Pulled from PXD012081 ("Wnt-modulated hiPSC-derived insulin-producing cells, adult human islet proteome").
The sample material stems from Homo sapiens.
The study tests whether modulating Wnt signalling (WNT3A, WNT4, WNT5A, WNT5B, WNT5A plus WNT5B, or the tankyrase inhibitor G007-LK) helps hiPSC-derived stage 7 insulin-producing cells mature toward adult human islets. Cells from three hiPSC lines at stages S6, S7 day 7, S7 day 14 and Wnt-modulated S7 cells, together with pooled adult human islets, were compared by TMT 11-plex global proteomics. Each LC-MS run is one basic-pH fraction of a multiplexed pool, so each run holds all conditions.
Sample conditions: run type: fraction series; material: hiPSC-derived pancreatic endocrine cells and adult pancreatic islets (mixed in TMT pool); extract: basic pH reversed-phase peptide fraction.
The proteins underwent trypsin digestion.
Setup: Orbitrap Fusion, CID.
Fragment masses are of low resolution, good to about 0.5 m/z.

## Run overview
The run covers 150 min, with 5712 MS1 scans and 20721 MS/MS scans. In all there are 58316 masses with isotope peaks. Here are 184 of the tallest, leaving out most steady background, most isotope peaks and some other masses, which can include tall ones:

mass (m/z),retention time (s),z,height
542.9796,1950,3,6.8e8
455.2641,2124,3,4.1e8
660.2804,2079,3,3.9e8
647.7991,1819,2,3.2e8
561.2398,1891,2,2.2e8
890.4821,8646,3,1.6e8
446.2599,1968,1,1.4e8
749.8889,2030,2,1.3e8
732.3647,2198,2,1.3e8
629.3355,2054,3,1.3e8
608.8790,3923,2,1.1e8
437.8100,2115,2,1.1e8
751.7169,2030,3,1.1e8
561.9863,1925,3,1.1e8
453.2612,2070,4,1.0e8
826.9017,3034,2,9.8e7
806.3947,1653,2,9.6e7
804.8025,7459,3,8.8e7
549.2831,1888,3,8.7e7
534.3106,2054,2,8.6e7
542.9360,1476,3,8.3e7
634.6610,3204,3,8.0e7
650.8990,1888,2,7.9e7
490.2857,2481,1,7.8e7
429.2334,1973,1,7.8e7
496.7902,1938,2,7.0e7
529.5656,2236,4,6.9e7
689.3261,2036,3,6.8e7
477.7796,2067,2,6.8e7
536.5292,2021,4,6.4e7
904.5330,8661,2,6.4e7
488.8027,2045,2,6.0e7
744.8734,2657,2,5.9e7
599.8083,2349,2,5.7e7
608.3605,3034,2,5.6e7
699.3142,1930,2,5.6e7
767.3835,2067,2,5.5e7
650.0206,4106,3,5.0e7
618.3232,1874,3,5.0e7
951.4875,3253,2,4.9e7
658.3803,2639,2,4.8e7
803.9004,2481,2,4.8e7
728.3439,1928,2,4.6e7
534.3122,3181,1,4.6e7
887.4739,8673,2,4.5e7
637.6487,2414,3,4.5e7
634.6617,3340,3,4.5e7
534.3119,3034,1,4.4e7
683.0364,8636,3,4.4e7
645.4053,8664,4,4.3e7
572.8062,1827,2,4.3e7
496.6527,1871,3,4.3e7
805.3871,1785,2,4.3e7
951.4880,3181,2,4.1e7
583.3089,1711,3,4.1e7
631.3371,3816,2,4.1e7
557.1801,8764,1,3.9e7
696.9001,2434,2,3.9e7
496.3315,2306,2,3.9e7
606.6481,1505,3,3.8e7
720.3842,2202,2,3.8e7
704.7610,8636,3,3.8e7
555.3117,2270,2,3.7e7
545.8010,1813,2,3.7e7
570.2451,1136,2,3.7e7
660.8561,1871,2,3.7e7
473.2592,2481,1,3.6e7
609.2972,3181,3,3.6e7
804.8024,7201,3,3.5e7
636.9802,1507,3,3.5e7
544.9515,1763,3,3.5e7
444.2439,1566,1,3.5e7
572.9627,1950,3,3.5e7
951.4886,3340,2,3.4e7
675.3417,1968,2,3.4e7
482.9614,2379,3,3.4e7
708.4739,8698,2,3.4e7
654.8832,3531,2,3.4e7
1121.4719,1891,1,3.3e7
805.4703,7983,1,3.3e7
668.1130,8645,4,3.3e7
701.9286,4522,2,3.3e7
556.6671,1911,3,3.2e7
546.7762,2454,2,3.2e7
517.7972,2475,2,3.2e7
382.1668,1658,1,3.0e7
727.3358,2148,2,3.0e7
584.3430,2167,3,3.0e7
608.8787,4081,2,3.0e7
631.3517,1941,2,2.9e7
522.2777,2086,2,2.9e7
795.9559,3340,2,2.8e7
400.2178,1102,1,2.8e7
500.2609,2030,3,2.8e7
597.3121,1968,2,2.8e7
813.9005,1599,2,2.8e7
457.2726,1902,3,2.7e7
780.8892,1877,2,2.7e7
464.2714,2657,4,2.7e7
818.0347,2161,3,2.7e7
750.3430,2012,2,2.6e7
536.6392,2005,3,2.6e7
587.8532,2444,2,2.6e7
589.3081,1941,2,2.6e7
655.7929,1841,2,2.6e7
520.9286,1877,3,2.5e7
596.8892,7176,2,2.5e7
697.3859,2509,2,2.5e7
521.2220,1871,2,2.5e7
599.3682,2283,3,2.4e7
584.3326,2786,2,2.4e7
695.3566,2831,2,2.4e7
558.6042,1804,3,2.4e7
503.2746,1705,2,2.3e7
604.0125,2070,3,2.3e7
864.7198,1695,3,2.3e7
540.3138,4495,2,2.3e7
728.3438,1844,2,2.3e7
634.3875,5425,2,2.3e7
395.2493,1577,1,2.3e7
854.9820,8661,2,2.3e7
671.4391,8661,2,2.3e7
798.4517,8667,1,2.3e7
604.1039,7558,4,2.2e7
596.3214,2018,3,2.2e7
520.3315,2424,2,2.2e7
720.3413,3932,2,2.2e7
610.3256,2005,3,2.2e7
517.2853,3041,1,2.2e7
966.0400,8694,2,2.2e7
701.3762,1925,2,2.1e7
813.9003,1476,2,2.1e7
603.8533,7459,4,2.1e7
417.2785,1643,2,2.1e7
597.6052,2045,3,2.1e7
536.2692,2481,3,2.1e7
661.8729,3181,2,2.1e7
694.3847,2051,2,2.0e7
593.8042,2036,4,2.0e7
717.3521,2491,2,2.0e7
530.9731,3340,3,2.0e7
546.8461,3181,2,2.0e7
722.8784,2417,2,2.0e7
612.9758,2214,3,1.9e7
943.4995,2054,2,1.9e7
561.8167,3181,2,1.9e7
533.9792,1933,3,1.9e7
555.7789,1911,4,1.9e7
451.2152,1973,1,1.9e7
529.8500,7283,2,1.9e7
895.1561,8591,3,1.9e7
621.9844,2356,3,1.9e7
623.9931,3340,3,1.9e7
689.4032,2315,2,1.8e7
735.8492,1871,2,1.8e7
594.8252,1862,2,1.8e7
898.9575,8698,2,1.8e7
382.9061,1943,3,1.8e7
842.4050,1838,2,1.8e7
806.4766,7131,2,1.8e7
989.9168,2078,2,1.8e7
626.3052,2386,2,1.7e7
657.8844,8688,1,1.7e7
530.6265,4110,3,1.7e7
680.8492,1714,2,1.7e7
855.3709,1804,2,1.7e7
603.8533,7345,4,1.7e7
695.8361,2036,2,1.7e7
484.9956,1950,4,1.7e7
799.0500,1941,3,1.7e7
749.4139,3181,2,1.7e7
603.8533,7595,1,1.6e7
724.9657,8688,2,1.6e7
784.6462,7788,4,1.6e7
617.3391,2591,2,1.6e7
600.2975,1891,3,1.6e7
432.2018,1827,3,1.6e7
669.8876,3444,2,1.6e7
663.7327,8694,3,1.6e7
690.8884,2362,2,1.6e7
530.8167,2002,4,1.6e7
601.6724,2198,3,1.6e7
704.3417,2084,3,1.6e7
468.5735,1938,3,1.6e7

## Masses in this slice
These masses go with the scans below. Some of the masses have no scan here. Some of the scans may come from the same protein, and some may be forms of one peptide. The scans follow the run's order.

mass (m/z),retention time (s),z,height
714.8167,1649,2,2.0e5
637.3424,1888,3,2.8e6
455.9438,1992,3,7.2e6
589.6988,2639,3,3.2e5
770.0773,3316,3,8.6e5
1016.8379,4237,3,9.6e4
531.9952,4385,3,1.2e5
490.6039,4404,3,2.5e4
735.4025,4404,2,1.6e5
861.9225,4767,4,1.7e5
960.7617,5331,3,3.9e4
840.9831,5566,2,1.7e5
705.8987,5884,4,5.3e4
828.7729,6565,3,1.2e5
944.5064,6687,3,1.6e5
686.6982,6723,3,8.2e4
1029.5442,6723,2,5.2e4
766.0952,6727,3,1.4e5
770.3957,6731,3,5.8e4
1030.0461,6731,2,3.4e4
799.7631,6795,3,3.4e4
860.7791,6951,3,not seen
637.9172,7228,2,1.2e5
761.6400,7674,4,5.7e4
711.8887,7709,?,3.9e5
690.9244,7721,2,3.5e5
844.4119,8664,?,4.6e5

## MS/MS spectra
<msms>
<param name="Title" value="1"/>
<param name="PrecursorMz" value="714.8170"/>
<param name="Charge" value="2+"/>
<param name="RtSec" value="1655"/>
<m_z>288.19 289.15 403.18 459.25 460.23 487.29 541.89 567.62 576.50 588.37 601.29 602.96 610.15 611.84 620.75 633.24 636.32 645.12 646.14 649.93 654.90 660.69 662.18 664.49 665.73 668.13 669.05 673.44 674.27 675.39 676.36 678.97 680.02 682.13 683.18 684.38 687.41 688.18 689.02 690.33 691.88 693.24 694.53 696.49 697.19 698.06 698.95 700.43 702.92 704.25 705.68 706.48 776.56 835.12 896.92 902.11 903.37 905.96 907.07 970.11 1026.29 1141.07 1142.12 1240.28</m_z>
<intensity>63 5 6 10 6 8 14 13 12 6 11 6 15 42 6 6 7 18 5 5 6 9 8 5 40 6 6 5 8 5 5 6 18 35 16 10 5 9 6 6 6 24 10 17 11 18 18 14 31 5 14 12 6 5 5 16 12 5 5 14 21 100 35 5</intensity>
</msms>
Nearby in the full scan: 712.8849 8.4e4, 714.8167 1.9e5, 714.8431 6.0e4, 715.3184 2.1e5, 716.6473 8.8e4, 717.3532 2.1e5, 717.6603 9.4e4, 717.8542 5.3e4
Shortlist:
1. (tmt)-NDQ(deam)C(cam)YDDIR, fair
2. (tmt)-N(deam)DQC(cam)YDDIR, speculative
Source protein: Coronin-1C (CORO1C, Q9ULV4)
Marked peaks (best match): b7 (1141.07) | y2 (288.19) | b7 M+1 (1142.12) | b6 (1026.29) | parent-H2O 2+ (705.68) | y7 (970.11) | b2 (459.25) | y3 (403.18)

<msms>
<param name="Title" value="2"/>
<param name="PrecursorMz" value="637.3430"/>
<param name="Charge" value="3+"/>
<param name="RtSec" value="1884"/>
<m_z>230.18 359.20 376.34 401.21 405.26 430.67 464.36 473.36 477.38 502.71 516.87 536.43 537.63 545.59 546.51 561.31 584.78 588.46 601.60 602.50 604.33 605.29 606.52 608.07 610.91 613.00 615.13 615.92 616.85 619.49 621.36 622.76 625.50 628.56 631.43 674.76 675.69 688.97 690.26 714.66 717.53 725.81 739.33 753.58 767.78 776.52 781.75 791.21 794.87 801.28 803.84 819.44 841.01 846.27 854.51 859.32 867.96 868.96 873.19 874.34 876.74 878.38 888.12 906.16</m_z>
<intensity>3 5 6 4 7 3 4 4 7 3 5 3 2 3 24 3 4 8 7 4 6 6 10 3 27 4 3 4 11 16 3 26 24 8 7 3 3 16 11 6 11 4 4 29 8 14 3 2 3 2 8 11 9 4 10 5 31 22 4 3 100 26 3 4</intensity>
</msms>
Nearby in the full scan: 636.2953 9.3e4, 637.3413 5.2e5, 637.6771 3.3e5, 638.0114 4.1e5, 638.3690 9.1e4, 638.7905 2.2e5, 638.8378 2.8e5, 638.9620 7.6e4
Shortlist:
1. (tmt)-ETTEESIK(tmt)ETER, firm
Source protein: Guanine deaminase (GDA, Q9Y2T3)
Marked peaks: b11 2+ (867.96) | b9 2+ (753.58) | y8 2+ (610.91) | y7 2+ (546.51) | b8 2+ (688.97) | y11 2+ (776.52) | b5 (819.44) | b4 (690.26) | y3 (405.26) | b1 (359.20) | b3 (561.31)

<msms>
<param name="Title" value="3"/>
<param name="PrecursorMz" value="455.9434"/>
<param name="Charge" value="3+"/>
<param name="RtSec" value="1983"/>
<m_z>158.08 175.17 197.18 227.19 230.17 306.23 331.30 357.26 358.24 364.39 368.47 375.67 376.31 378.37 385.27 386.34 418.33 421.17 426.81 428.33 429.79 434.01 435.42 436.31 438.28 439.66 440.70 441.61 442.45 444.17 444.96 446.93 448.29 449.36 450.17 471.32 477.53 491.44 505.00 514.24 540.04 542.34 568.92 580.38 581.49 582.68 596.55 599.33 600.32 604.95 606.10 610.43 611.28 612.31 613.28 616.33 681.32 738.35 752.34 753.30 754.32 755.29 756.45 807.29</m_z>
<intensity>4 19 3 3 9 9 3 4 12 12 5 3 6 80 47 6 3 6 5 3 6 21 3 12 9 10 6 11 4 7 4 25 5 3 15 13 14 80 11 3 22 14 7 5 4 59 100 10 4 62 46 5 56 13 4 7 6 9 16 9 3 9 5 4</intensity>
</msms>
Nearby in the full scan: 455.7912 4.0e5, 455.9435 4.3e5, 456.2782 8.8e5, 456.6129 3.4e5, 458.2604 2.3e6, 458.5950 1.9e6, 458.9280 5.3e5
Shortlist:
1. (tmt)-QLAGRPEPLR, firm
Source protein: Protein tweety homolog 3 (TTYH3, Q9C0H2)
Marked peaks: b9 2+ (596.55) | b5 2+ (378.37) | b7 2+ (491.44) | y5 (611.28) | y3 (385.27) | b8 2+ (540.04) | y1 (175.17) | parent-H2O 3+ (450.17) | b3 (542.34) | b2 (471.32) | y5 M+1 (612.31) | b1 (358.24) | y9 2+ (505.00) | b4 (599.33) | y5 2+ (306.23) | y3 M+1 (386.34) | y8 2+ (448.29) | b6 2+ (426.81) | y1-NH3 (158.08) | b4 M+1 (600.32) | y4 (514.24)

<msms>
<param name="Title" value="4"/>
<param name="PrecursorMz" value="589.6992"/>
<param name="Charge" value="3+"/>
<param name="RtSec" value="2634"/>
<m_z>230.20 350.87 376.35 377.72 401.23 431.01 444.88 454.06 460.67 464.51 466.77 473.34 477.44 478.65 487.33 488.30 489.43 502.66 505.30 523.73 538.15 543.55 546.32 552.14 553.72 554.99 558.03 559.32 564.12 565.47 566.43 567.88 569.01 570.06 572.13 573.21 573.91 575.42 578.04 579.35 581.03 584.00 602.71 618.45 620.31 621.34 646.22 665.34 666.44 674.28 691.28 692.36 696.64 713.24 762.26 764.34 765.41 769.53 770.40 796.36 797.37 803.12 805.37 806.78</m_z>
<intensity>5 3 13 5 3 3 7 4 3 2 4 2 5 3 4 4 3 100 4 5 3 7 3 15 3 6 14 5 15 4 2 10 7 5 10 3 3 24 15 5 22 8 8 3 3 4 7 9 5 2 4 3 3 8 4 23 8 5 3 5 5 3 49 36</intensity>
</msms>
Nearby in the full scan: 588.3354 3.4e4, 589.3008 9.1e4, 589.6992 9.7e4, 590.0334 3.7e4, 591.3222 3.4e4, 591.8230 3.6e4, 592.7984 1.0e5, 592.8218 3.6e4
Shortlist:
1. (tmt)-IK(tmt)TSDVTSTK(tmt), firm
Source protein: Probable ATP-dependent RNA helicase DDX6 (DDX6, P26196)
Marked peaks: b5 2+ (502.66) | y5 (764.34) | y3 (564.12) | b6 2+ (552.14) | y1 (376.35) | y4 (665.34) | y5 M+1 (765.41) | y9 2+ (713.24) | parent-H2O 3+ (584.00) | y4 M+1 (666.44)

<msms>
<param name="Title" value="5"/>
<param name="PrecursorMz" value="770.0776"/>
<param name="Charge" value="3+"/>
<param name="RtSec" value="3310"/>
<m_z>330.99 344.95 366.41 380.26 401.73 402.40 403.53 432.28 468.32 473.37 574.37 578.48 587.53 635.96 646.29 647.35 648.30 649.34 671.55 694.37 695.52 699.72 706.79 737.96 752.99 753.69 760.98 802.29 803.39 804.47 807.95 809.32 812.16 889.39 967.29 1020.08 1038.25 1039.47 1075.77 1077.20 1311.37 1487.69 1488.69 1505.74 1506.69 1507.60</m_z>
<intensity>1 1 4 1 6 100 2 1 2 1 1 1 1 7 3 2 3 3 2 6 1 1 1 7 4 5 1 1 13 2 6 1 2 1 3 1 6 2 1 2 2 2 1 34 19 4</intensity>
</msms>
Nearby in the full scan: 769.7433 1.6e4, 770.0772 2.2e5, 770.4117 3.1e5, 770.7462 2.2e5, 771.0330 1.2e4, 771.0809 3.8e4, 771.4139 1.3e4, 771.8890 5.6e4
Shortlist:
1. (tmt)-K(tmt)TDPPSADAGTDYVGISR, firm
Source protein: FRAS1-related extracellular matrix protein 2 (FREM2, Q5SZK8)
Marked peaks: b3 2+ (402.40) | y15 (1505.74) | y15 M+1 (1506.69) | b3 (803.39) | b8 2+ (635.96) | y6 (694.37) | b12 2+ (807.95) | y10 (1038.25) | y15 2+ (753.69) | b3 M+1 (804.47) | y15-H2O (1487.69) | y6 M+1 (695.52) | y15-H2O M+1 (1488.69)

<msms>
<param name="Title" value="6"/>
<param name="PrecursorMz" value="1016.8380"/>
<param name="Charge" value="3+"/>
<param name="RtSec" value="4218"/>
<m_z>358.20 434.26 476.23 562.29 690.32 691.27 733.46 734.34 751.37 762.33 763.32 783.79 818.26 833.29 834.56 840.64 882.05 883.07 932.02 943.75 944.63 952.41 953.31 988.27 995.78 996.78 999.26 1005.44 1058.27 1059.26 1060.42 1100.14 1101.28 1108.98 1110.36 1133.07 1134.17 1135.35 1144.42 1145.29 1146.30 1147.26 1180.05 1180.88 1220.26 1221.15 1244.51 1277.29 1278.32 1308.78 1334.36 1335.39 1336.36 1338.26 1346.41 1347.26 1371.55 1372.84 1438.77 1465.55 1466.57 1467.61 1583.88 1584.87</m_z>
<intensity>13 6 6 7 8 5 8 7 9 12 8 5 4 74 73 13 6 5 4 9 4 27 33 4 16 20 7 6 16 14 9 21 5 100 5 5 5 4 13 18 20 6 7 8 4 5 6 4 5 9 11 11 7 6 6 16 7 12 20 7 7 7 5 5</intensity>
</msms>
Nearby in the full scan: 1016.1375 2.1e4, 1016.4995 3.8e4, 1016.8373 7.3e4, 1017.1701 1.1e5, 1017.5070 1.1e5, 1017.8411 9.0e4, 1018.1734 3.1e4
Shortlist:
1. (tmt)-QPPPLAPQSPQGGVMGGSNSNQQQQMR, firm
Source protein: Transcriptional coactivator YAP1 (YAP1, P46937)
Marked peaks: y21 2+ (1108.98) | b6 (833.29) | y18 2+ (952.41) | b9 (1145.29) | y19 2+ (995.78) | b8 (1058.27) | y22 2+ (1144.42) | b1 (358.20) | b5 (762.33) | y12 M+1 (1335.39) | y12 (1334.36) | y18-NH3 2+ or y18-H2O 2+ (943.75) | y13 2+ (733.46) | y5 (690.32) | b13-H2O (1466.57) | y13 (1465.55) | b22 2+ (1180.05) | b14 M+1 (1584.87) | b14 (1583.88) | y6 (818.26) | y11 (1277.29) | y10 (1220.26)

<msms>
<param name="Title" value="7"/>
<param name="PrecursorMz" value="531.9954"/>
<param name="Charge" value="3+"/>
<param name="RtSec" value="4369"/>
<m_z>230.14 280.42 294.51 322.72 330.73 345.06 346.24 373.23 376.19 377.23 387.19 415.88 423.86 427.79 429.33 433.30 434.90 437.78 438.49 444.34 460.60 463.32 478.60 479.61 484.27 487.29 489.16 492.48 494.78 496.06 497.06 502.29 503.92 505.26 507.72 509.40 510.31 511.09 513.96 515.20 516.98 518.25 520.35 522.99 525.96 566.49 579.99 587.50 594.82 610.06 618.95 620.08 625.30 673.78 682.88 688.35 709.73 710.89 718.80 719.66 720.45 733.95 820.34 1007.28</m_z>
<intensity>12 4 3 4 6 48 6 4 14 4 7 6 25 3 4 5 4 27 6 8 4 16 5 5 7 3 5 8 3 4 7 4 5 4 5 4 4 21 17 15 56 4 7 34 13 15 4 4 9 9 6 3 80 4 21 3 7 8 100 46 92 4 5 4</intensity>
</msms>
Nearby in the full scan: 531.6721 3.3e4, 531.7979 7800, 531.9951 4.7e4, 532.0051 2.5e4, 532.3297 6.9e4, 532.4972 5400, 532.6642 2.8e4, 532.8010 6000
Shortlist:
1. (tmt)-K(tmt)TWWASK(tmt), good
Source protein: Collagen alpha-2(V) chain (COL5A2, P05997)
Marked peaks: y4 (720.45) | b2 2+ (345.06) | b3 2+ (437.78) | y2 (463.32) | b5 2+ (566.49) | y1 (376.19) | parent-H2O 3+ (525.96) | b6 2+ (610.06) | y1 M+1 (377.23) | b1 (587.50) | b2 (688.35)

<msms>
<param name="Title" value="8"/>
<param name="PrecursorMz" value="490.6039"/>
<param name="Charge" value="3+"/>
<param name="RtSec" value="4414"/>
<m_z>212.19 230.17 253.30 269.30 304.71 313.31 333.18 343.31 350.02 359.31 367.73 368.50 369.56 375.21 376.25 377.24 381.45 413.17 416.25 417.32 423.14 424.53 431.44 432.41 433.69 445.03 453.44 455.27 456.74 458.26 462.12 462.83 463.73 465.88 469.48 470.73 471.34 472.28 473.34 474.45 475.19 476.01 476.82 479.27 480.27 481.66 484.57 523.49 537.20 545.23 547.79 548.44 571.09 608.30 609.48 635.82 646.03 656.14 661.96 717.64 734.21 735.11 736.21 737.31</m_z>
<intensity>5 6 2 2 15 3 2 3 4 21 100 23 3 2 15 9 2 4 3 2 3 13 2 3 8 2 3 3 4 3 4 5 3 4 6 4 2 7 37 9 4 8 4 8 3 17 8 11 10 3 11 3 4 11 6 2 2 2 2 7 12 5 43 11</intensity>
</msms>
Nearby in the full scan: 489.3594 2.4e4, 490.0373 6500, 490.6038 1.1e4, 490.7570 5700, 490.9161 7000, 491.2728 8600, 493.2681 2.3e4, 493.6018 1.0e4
Shortlist:
1. (tmt)-C(cam)FAQPNFK(tmt), firm
Source protein: Transformation/transcription domain-associated protein (TRRAP, Q9Y4A5)
Marked peaks: y4 2+ (367.73) | b4 (736.21) | y1-NH3 or y4-NH3 2+ (359.31) | b3 2+ (304.71) | y1 (376.25) | y4 (734.21) | b4 M+1 (737.31) | y2 (523.49) | b3 (608.30) | b7 2+ (547.79) | b2 (537.20) | b3 M+1 (609.48) | y4 M+1 (735.11)

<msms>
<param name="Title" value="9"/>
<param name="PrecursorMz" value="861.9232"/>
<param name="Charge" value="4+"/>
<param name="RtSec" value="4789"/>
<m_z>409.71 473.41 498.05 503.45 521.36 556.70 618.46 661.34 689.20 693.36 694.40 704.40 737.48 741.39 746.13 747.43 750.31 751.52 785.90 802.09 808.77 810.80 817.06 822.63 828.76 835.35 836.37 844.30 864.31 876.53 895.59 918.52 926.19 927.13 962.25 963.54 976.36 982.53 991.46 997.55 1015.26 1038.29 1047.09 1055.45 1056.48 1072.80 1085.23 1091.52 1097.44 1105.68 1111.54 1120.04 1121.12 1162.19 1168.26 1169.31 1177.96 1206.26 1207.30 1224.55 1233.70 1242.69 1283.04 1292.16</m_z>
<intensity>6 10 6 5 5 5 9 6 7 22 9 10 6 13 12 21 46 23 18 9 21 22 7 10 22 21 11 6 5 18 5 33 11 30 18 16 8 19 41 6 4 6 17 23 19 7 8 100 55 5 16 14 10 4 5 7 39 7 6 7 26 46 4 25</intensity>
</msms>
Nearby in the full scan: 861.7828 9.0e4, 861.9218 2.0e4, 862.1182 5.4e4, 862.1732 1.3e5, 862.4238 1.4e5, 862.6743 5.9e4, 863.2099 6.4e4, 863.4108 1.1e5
Shortlist:
1. (tmt)-YQGDGIVEDEEETMENNEEK(tmt)K(tmt)DR, firm
Source protein: Bcl-2-associated transcription factor 1 (BCLAF1, Q9NYF8)
Marked peaks: b8 (1091.52) | b5 (750.31) | y12 2+ (991.46) | y15 2+ (1177.96) | y19 3+ (918.52) | y13 2+ (1055.45) | b4 (693.36) | y14 2+ (1120.04) | y8 2+ (746.13) | b4 M+1 (694.40) | b2 (521.36)

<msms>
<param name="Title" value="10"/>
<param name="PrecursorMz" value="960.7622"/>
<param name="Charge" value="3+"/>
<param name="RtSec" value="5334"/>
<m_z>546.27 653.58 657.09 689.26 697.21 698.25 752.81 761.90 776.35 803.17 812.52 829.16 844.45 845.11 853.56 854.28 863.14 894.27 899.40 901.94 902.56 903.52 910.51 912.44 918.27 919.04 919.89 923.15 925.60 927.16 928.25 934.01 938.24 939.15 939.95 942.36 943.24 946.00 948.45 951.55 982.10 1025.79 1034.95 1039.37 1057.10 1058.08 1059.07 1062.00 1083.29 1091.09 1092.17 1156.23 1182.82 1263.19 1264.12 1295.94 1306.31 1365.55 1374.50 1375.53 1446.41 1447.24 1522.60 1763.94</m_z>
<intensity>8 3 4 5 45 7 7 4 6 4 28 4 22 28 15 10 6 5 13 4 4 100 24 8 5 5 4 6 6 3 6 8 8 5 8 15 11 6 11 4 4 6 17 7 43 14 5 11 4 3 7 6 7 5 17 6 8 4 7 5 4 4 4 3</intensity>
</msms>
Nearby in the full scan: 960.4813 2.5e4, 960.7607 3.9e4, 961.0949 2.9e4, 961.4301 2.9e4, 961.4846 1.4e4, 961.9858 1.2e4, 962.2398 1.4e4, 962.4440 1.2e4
Shortlist:
1. (tmt)-AGEMASSAQDESETTVTGSDPFYDR, good
Source protein: Kinesin-like protein KIF1B (KIF1B, O60333)
Marked peaks: b16-H2O 2+ (903.52) | y5 (697.21) | y9 (1057.10) | b7-H2O (845.11) | b14 2+ (812.52) | b19 2+ (1034.95) | b15-H2O 2+ (853.56) | y9 M+1 (1058.08) | y7 (899.40) | b16 2+ (912.44) | y8-H2O (938.24) | b11 (1306.31) | y5 M+1 (698.25) | b13-H2O 2+ (752.81) | y9-H2O (1039.37) | y10 (1156.23) | b23 2+ (1295.94) | b6 (776.35) | b5 (689.26) | y8-H2O M+1 (939.15) | b13 2+ (761.90) | b13 (1522.60)

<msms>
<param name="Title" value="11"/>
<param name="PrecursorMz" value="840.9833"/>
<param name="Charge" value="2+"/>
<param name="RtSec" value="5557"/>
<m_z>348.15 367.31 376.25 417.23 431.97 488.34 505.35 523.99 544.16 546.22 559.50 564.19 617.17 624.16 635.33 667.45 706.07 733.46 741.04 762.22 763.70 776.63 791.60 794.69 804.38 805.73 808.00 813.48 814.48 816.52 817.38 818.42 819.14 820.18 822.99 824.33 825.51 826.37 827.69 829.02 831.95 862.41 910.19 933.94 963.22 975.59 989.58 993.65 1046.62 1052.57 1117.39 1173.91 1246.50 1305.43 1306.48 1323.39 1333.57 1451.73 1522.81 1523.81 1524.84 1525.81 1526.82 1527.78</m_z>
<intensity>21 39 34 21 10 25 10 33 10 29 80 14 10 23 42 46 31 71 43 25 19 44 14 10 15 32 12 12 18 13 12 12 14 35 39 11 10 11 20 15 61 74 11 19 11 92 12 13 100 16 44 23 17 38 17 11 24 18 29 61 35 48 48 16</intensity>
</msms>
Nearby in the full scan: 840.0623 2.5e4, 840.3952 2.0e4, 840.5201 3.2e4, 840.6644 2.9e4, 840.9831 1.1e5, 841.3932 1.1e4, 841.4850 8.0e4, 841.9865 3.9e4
Shortlist:
1. (ac)-SAFSEAALEK(tmt)K(tmt), firm
Source protein: Regulation of nuclear pre-mRNA domain-containing protein 1A (RPRD1A, Q96P16)
Marked peaks: y5 (1046.62) | y4 (975.59) | y6 2+ (559.50) | y3 (862.41) | y2 (733.46) | parent-H2O 2+ (831.95) | y8 2+ (667.45) | y6 (1117.39) | y10 2+ (776.63) | y9 2+ (741.04) | b6 (635.33) | b10 (1305.43) | y1 (376.25) | y5 2+ (523.99) | b7 (706.07) | b5-H2O (546.22) | y8 (1333.57) | y7 2+ (624.16) | b3 (348.15) | b4-H2O (417.23) | b10 M+1 (1306.48) | y7 (1246.50) | b5 (564.19) | b8 (819.14) | b6-H2O (617.17)

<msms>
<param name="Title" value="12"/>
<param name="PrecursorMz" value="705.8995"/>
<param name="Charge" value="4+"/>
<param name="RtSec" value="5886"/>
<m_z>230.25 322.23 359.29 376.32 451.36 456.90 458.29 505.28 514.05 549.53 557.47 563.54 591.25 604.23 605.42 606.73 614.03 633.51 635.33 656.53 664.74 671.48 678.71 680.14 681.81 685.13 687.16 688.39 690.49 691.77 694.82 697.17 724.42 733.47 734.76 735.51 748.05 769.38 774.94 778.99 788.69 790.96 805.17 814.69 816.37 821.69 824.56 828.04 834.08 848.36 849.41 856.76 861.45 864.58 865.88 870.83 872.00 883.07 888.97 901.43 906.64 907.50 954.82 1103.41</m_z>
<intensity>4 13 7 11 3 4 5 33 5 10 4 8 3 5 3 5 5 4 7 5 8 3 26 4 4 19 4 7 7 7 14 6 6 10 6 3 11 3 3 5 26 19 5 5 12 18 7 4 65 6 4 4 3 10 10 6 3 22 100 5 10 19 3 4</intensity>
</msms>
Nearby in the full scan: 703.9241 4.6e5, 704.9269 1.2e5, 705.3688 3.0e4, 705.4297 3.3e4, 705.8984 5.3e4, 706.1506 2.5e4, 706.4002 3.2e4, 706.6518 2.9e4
Shortlist:
1. (tmt)-EVPK(tmt)GGVTEISAADK(tmt)AEEFR, firm
Source protein: Xaa-Pro aminopeptidase 1 (XPNPEP1, Q9NQW7)
Marked peaks: y14-H2O 2+ (888.97) | b18 3+ (834.08) | y6 2+ (505.28) | b9 2+ (678.71) | y18 3+ (788.69) | b19 3+ (883.07) | b17 3+ (790.96) | b14 2+ (907.50) | y19 3+ (821.69) | y2 (322.23) | b16 3+ (748.05) | y11 2+ (733.47) | b7 2+ (563.54) | b1 (359.29) | b2 (458.29) | y3 (451.36)

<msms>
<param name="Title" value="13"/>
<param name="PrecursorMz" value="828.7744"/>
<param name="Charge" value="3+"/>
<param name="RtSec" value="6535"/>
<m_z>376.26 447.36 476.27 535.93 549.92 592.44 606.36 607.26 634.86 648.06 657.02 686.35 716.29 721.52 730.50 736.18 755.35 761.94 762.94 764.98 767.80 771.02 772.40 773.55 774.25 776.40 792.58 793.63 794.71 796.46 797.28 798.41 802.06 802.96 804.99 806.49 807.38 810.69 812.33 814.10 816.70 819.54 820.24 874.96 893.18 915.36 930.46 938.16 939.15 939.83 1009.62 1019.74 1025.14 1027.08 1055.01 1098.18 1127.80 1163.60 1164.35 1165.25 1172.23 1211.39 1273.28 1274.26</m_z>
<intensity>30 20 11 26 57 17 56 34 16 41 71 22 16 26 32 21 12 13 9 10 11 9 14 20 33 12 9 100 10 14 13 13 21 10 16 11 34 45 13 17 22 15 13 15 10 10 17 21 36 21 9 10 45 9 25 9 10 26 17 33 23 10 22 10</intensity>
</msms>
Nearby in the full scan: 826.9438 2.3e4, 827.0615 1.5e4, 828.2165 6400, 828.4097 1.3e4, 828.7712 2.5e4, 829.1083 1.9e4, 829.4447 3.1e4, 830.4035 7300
Shortlist:
1. (tmt)-SK(tmt)GYGFITFSDSEC(cam)AK(tmt), firm
Source protein: RNA-binding protein 39 (RBM39, Q14498)
Marked peaks: b8 2+ (657.02) | b6 2+ (549.92) | b7 2+ (606.36) | y7 (1025.14) | b13 2+ (939.15) | b10 2+ (774.25) | b9 2+ (730.50) | y1 (376.26) | b15 2+ (1055.01) | y8 (1172.23) | y9 (1273.28) | y6 (938.16) | y4 (736.18) | b13-H2O 2+ (930.46) | b12 2+ (874.96) | b5 2+ (476.27) | y9 M+1 (1274.26) | b14 2+ (1019.74) | b7 (1211.39) | b6 (1098.18)

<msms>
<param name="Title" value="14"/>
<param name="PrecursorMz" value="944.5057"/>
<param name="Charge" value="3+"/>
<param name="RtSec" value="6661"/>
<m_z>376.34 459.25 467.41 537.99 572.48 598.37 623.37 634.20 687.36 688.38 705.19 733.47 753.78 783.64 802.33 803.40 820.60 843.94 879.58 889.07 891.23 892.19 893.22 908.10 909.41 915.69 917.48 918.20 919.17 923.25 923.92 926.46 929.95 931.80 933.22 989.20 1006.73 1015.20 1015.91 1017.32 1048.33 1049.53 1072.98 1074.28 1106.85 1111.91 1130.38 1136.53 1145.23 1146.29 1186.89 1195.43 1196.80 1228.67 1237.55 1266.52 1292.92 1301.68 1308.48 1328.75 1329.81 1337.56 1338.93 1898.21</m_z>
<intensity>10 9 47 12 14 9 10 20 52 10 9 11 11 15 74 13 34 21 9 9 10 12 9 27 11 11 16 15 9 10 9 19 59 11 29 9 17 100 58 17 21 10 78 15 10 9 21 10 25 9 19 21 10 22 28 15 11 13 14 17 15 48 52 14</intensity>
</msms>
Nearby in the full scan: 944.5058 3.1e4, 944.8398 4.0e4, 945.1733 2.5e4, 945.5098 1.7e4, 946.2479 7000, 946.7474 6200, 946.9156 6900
Shortlist:
1. (tmt)-QTIDN(deam)SQGAYQEAFDISK(tmt)K(tmt), good
Source protein: 14-3-3 protein theta (YWHAQ, P27348)
Marked peaks: y14 2+ (1015.20) | y15 2+ (1072.98) | b5 (802.33) | b4 (687.36) | y4 2+ (467.41) | y3 (820.60) | y4 (933.22) | y18 2+ (1237.55) | y12 2+ (908.10) | b9 (1145.23) | b18 2+ or y18-H2O 2+ (1228.67) | y5 (1048.33) | y10 2+ (843.94) | y6 (1195.43) | y16 2+ (1130.38) | y17 2+ (1186.89) | b7 (1017.32) | y7 (1266.52) | b12 2+ (783.64) | b8 (1074.28) | b10 (1308.48) | b5 M+1 (803.40) | b14 2+ (892.19) | y2 (733.47) | b4 M+1 (688.38) | y5 M+1 (1049.53) | y6 2+ (598.37) | a7 (989.20) | b6 (889.07) | y11 2+ (879.58) | b9 M+1 (1146.29) | b2 (459.25)

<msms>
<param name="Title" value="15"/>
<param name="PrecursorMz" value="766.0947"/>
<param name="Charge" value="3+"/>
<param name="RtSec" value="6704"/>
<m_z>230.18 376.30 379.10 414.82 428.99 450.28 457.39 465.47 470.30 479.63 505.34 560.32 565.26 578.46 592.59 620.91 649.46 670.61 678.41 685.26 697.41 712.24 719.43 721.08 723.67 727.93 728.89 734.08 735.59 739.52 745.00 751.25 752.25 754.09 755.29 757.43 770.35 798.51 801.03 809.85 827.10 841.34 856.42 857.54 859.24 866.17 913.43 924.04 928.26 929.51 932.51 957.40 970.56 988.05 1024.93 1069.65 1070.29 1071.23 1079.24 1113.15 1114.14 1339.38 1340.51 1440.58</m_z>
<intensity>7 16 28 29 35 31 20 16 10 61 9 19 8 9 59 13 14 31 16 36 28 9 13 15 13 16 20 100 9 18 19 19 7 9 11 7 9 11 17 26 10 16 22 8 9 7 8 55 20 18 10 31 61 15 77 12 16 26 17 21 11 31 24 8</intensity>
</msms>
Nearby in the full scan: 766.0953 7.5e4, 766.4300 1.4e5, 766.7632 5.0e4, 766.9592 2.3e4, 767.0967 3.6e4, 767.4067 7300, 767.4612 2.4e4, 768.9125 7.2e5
Shortlist:
1. (tmt)-K(tmt)LGVTPEGQSYLDQFR, firm
Source protein: WASH complex subunit 4 (WASHC4, Q2M389)
Marked peaks: b5 2+ (479.63) | b7 2+ (592.59) | b13 2+ (924.04) | b9 2+ (685.26) | b4 2+ (428.99) | y11 2+ (670.61) | b5 (957.40) | y3 (450.28) | y11 (1339.38) | b3 2+ (379.10) | b11 2+ (809.85) | y11 M+1 (1340.51) | b4 (856.42) | y9 (1113.15) | b10 2+ (728.89) | y7 (928.26) | a5 (929.51) | y5 (678.41) | y6 (841.34) | b14 2+ (988.05) | y12 2+ (721.08) | b10-H2O 2+ (719.43) | b8 2+ (620.91) | y14 2+ (798.51) | y9 M+1 (1114.14) | y13 2+ (770.35) | b4 M+1 (857.54) | y4 (565.26) | y12 (1440.58) | b12 2+ (866.17) | b3 (757.43)

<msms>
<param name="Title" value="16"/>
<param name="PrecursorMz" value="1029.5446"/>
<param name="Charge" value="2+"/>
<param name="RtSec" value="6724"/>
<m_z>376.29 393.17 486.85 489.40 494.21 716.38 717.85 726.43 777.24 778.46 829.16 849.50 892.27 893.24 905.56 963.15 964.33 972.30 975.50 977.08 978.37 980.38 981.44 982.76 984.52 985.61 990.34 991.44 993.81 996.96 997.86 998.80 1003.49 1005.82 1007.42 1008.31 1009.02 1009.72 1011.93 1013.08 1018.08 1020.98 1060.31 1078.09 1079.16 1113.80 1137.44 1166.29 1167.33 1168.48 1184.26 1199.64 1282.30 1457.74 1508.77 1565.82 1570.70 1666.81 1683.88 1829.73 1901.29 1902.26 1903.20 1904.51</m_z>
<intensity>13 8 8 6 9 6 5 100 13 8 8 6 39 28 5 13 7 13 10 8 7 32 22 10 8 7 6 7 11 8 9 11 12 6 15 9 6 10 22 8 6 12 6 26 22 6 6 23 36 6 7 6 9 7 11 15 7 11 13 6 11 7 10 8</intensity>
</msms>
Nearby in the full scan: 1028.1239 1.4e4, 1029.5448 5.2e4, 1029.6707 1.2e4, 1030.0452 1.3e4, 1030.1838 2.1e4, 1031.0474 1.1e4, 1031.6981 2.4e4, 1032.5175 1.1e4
Shortlist:
1. (tmt)-YTGPEDADYTNLIK(tmt), firm
Source protein: FRAS1-related extracellular matrix protein 2 (FREM2, Q5SZK8)
Marked peaks: b6 (892.27) | y6 (980.38) | b6 M+1 (893.24) | b8 (1078.09) | y8 (1166.29) | y6 M+1 (981.44) | b8 M+1 (1079.16) | b5 (777.24) | y1 (376.29) | b7 (963.15) | b2 (494.21) | b1 (393.17) | b7 M+1 (964.33) | y2 (489.40) | y4 (716.38) | b8-H2O (1060.31)

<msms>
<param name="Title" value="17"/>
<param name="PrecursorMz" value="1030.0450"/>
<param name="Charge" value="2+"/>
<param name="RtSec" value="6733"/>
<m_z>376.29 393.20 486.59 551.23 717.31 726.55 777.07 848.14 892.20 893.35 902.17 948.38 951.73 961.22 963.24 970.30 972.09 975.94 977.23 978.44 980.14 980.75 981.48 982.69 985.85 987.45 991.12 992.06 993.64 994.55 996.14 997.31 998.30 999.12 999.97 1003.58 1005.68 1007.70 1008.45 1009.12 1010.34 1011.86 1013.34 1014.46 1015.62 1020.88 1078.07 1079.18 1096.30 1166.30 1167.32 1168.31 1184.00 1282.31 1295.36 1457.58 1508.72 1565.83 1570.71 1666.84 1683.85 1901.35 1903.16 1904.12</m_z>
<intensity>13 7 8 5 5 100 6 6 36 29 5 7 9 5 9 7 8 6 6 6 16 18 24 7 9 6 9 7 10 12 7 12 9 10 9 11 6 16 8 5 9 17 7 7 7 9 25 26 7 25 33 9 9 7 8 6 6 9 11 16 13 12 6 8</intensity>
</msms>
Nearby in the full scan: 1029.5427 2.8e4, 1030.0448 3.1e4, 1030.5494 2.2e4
Against scan 16, the neutral mass is about 1.00 Da heavier. Shared peaks include scan 16's b1, b6, b7 and y1.
Shortlist:
1. (tmt)-YTGPEDADYTN(deam)LIK(tmt), fair
Source protein: FRAS1-related extracellular matrix protein 2 (FREM2, Q5SZK8), if the peptide is right
Marked peaks: b6 (892.20) | y8 (1167.32) | y6 (981.48) | y13 (1666.84) | b13 (1683.85) | y1 (376.29) | b12 (1570.71) | y8 M+1 (1168.31) | y12 (1565.83) | b7 (963.24) | parent-H2O 2+ (1020.88) | b1 (393.20) | b11 (1457.58) | y11 (1508.72) | b3 (551.23) | y4 (717.31)

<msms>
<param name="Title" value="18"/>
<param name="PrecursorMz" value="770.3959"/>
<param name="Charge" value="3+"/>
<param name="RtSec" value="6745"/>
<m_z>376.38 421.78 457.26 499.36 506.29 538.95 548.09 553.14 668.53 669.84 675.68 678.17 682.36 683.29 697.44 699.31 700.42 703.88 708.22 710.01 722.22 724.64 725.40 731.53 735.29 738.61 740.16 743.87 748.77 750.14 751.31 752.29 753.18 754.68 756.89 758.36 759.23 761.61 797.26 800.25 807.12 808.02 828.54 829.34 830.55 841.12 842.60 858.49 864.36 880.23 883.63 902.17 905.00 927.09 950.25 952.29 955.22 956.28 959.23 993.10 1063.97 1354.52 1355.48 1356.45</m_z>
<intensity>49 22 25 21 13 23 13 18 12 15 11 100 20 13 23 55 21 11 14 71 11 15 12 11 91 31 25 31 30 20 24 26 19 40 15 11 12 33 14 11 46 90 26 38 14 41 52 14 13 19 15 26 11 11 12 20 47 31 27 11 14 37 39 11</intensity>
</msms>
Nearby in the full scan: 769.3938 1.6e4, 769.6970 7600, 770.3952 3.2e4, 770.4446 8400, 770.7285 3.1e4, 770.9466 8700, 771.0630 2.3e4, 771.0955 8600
Shortlist:
1. (tmt)-LNPQC(cam)IPYTLQNHYYR, firm
Source protein: Poly(A)-specific ribonuclease PARN (PARN, O95453)
Marked peaks: y10 2+ (678.17) | b5 (842.60) | b6 (955.22) | y10 M+1 (1355.48) | y10 (1354.52) | b6 M+1 (956.28) | y5 (752.29) | b2 (457.26) | b4 (682.36) | y6 (880.23) | y8 2+ (548.09) | y14 2+ (927.09) | b13 2+ (905.00)

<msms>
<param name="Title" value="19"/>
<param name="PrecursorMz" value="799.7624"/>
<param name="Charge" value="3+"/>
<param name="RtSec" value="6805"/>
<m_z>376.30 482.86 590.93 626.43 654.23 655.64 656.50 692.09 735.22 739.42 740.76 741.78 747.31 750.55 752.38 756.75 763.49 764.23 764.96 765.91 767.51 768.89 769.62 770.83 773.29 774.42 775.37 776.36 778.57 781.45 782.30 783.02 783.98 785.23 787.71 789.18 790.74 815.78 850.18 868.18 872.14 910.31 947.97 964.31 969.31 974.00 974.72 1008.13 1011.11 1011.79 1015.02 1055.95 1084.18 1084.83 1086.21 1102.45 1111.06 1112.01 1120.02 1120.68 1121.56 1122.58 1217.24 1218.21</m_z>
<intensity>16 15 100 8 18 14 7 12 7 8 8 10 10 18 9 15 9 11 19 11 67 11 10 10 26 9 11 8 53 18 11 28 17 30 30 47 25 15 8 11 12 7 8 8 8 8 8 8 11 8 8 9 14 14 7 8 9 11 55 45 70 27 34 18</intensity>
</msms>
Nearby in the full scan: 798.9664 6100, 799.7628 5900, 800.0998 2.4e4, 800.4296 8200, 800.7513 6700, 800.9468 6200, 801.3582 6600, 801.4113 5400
Shortlist:
1. (tmt)-GYGFITFSDSEC(cam)AK(tmt)K(tmt), firm
Source protein: RNA-binding protein 39 (RBM39, Q14498)
Marked peaks: y6 2+ (590.93) | b5 (767.51) | b4 (654.23) | y1 (376.30) | y4 2+ (482.86) | y10 2+ (815.78) | y8 2+ (692.09) | y14 2+ (1055.95) | b14 2+ (1011.79) | a5 (739.42) | y13 2+ (974.72) | a4 (626.43) | b8 (1102.45)

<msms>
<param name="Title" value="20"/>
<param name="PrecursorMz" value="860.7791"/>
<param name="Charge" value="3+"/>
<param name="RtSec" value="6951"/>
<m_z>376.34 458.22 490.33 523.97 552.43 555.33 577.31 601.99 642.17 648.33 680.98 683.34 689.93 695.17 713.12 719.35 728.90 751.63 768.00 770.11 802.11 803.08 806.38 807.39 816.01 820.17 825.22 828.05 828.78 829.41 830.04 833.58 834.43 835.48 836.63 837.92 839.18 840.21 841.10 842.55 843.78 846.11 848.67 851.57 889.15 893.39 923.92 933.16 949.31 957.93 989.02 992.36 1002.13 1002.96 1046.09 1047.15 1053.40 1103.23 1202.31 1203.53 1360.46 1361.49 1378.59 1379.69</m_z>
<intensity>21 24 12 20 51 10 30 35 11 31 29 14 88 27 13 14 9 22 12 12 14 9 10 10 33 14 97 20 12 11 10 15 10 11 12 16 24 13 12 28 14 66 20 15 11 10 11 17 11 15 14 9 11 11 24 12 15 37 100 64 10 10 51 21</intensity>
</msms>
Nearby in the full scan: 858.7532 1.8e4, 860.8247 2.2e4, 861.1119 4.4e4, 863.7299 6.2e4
Shortlist:
1. (tmt)-DPLGASYLGVPSDADSSAASNK(tmt), firm
Source protein: E3 ubiquitin-protein ligase HERC2 (HERC2, O95714)
Marked peaks: b10 (1202.31) | y12 2+ (689.93) | y12 (1378.59) | b21 2+ or b9 (1103.23) | y4 (648.33) | y3 (577.31) | b20 2+ (1046.09) | y12 M+1 (1379.69) | b7 (933.16) | b18-H2O 2+ (957.93) | b5 (683.34) | y5 (719.35) | b6 (770.11) | y14 2+ (768.00) | y2 (490.33) | y17 2+ (949.31) | b15-H2O 2+ (835.48) | y6 (806.38) | y7 (893.39) | b3 (555.33)

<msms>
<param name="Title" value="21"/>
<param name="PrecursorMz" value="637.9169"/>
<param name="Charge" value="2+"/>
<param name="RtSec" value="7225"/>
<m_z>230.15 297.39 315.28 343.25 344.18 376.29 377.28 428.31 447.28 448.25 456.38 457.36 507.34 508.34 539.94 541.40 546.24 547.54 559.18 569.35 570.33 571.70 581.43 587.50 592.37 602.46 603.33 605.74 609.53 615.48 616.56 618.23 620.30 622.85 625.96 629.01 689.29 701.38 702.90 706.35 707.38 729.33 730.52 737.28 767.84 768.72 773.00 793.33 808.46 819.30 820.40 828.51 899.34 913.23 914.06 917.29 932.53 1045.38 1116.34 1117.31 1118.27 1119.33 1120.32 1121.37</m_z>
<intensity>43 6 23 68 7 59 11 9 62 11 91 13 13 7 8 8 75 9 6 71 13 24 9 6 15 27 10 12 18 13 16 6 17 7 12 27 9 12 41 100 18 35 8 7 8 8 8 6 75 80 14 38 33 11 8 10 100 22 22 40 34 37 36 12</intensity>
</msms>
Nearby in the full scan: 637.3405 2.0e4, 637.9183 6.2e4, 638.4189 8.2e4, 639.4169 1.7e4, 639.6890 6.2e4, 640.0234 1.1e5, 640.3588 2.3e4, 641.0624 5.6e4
Shortlist:
1. (tmt)-LLLC(cam)VAK(tmt), firm
Source protein: Ubiquitin carboxyl-terminal hydrolase 34 (USP34, Q70CQ2)
Marked peaks: y6 (932.53) | y4 (706.35) | b2 (456.38) | y5 (819.30) | y3 (546.24) | b3 (569.35) | b1 (343.25) | y2 (447.28) | y1 (376.29) | b5 (828.51) | b4 (729.33) | b6 (899.34) | parent-H2O 2+ (629.01) | a1 (315.28) | y4 M+1 (707.38) | y5 M+1 (820.40) | b3 M+1 (570.33) | b2 M+1 (457.36) | a4 (701.38) | y2 M+1 (448.25) | y1 M+1 (377.28) | y4-NH3 (689.29) | a2 (428.31) | b4 M+1 (730.52) | a3 (541.40)

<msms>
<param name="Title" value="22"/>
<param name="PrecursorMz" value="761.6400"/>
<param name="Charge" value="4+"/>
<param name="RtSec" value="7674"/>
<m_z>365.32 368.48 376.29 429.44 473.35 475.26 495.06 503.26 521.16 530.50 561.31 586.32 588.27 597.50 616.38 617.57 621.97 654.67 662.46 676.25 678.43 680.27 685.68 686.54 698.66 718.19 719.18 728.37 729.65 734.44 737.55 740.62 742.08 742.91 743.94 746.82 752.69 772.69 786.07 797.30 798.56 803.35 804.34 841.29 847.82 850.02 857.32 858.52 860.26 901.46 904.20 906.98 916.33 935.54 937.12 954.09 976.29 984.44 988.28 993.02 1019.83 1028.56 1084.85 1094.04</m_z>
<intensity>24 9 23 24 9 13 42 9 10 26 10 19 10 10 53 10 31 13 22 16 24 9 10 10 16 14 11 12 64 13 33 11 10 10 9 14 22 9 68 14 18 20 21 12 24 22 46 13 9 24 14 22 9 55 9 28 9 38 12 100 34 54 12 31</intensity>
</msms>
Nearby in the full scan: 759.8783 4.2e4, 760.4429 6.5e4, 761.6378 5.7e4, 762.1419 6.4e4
Shortlist:
1. (tmt)-DSALIQMADGNQSQLAMNHLN(deam)GQK(tmt), good
Source protein: Polypyrimidine tract-binding protein 2 (PTBP2, Q9UKA9)
Marked peaks: y16 2+ (993.02) | y12 2+ (786.07) | b5 or y18 3+ (729.65) | y15 2+ (935.54) | y17 2+ (1028.56) | b4 (616.38) | b6 (857.32) | b12 2+ (737.55) | y9 2+ (621.97) | y18 2+ (1094.04) | b15 2+ (901.46) | y1 (376.29) | y13 2+ (850.02) | y14 2+ (906.98) | y4 (676.25) | b6 M+1 (858.52) | a3 (475.26) | b4 M+1 (617.57) | y3 (561.31) | b16 2+ (937.12) | b3 (503.26)

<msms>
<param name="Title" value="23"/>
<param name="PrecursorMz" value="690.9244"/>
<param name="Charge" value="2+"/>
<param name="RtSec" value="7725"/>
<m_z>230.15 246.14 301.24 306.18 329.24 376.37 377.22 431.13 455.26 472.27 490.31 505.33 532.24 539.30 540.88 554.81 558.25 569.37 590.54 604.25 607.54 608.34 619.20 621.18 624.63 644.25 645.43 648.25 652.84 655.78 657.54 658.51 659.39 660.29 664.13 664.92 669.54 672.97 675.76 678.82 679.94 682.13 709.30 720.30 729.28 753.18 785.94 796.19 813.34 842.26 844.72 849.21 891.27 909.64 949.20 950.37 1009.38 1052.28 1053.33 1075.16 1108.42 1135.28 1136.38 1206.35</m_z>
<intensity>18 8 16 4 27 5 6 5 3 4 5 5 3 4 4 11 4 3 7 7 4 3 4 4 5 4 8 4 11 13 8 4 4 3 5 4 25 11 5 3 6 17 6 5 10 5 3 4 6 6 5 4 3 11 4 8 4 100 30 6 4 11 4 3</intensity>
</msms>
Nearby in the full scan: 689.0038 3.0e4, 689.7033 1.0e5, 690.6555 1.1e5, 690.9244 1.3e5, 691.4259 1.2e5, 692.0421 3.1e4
Shortlist:
1. (tmt)-VPLIGSLPEAR, firm
Source protein: Glutaminyl-peptide cyclotransferase-like protein (QPCTL, Q9NXS2)
Marked peaks: y10 (1052.28) | y10 M+1 (1053.33) | b1 (329.24) | parent-H2O 2+ (682.13) | a1 (301.24) | b7 (909.64) | y7 (729.28) | y2 (246.14) | y8 (842.26) | b5 (709.30) | b3 (539.30) | y4 (472.27)

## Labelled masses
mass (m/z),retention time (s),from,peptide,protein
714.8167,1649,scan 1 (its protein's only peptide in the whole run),(tmt)-NDQ(deam)C(cam)YDDIR (site uncertain),CORO1C (rests on one peptide)
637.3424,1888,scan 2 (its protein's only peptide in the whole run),(tmt)-ETTEESIK(tmt)ETER,GDA (rests on one peptide)
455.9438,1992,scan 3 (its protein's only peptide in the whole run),(tmt)-QLAGRPEPLR,TTYH3 (rests on one peptide)
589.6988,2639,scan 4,(tmt)-IK(tmt)TSDVTSTK(tmt),DDX6
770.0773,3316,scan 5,(tmt)-K(tmt)TDPPSADAGTDYVGISR,FREM2
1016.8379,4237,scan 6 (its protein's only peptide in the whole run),(tmt)-QPPPLAPQSPQGGVMGGSNSNQQQQMR,YAP1 (rests on one peptide)
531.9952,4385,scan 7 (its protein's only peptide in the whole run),(tmt)-K(tmt)TWWASK(tmt),COL5A2 (rests on one peptide)
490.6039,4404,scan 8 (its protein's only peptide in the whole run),(tmt)-C(cam)FAQPNFK(tmt),TRRAP (rests on one peptide)
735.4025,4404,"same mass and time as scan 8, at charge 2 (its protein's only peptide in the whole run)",(tmt)-C(cam)FAQPNFK(tmt),TRRAP (rests on one peptide)
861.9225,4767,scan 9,(tmt)-YQGDGIVEDEEETMENNEEK(tmt)K(tmt)DR,BCLAF1
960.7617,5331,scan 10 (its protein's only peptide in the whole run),(tmt)-AGEMASSAQDESETTVTGSDPFYDR,KIF1B (rests on one peptide)
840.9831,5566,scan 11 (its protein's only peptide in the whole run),(ac)-SAFSEAALEK(tmt)K(tmt),RPRD1A (rests on one peptide)
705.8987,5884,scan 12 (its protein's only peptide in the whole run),(tmt)-EVPK(tmt)GGVTEISAADK(tmt)AEEFR,XPNPEP1 (rests on one peptide)
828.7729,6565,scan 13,(tmt)-SK(tmt)GYGFITFSDSEC(cam)AK(tmt),RBM39
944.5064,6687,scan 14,(tmt)-QTIDN(deam)SQGAYQEAFDISK(tmt)K(tmt),YWHAQ
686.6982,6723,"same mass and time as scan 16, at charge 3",(tmt)-YTGPEDADYTNLIK(tmt),FREM2
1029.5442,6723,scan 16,(tmt)-YTGPEDADYTNLIK(tmt),FREM2
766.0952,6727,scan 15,(tmt)-K(tmt)LGVTPEGQSYLDQFR,WASHC4
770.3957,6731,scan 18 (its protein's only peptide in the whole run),(tmt)-LNPQC(cam)IPYTLQNHYYR,PARN (rests on one peptide)
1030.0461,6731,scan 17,(tmt)-YTGPEDADYTN(deam)LIK(tmt) (uncertain),"FREM2, if the peptide is right"
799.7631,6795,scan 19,(tmt)-GYGFITFSDSEC(cam)AK(tmt)K(tmt),RBM39
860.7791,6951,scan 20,(tmt)-DPLGASYLGVPSDADSSAASNK(tmt),HERC2
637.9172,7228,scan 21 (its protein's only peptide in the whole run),(tmt)-LLLC(cam)VAK(tmt),USP34 (rests on one peptide)
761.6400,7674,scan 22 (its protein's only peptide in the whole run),(tmt)-DSALIQMADGNQSQLAMNHLN(deam)GQK(tmt),PTBP2 (rests on one peptide)
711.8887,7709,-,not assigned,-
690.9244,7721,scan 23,(tmt)-VPLIGSLPEAR,QPCTL
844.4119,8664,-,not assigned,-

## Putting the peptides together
- Scans 5 and 16: 2 peptides of FRAS1-related extracellular matrix protein 2 (FREM2, Q5SZK8). These scans cover residues 2049-2066 and 2528-2541 of its 3169 residues. Scan 17 may belong here too.
- Scans 13 and 19: 2 peptides of RNA-binding protein 39 (RBM39, Q14498). These scans cover residues 290-306 of its 530 residues.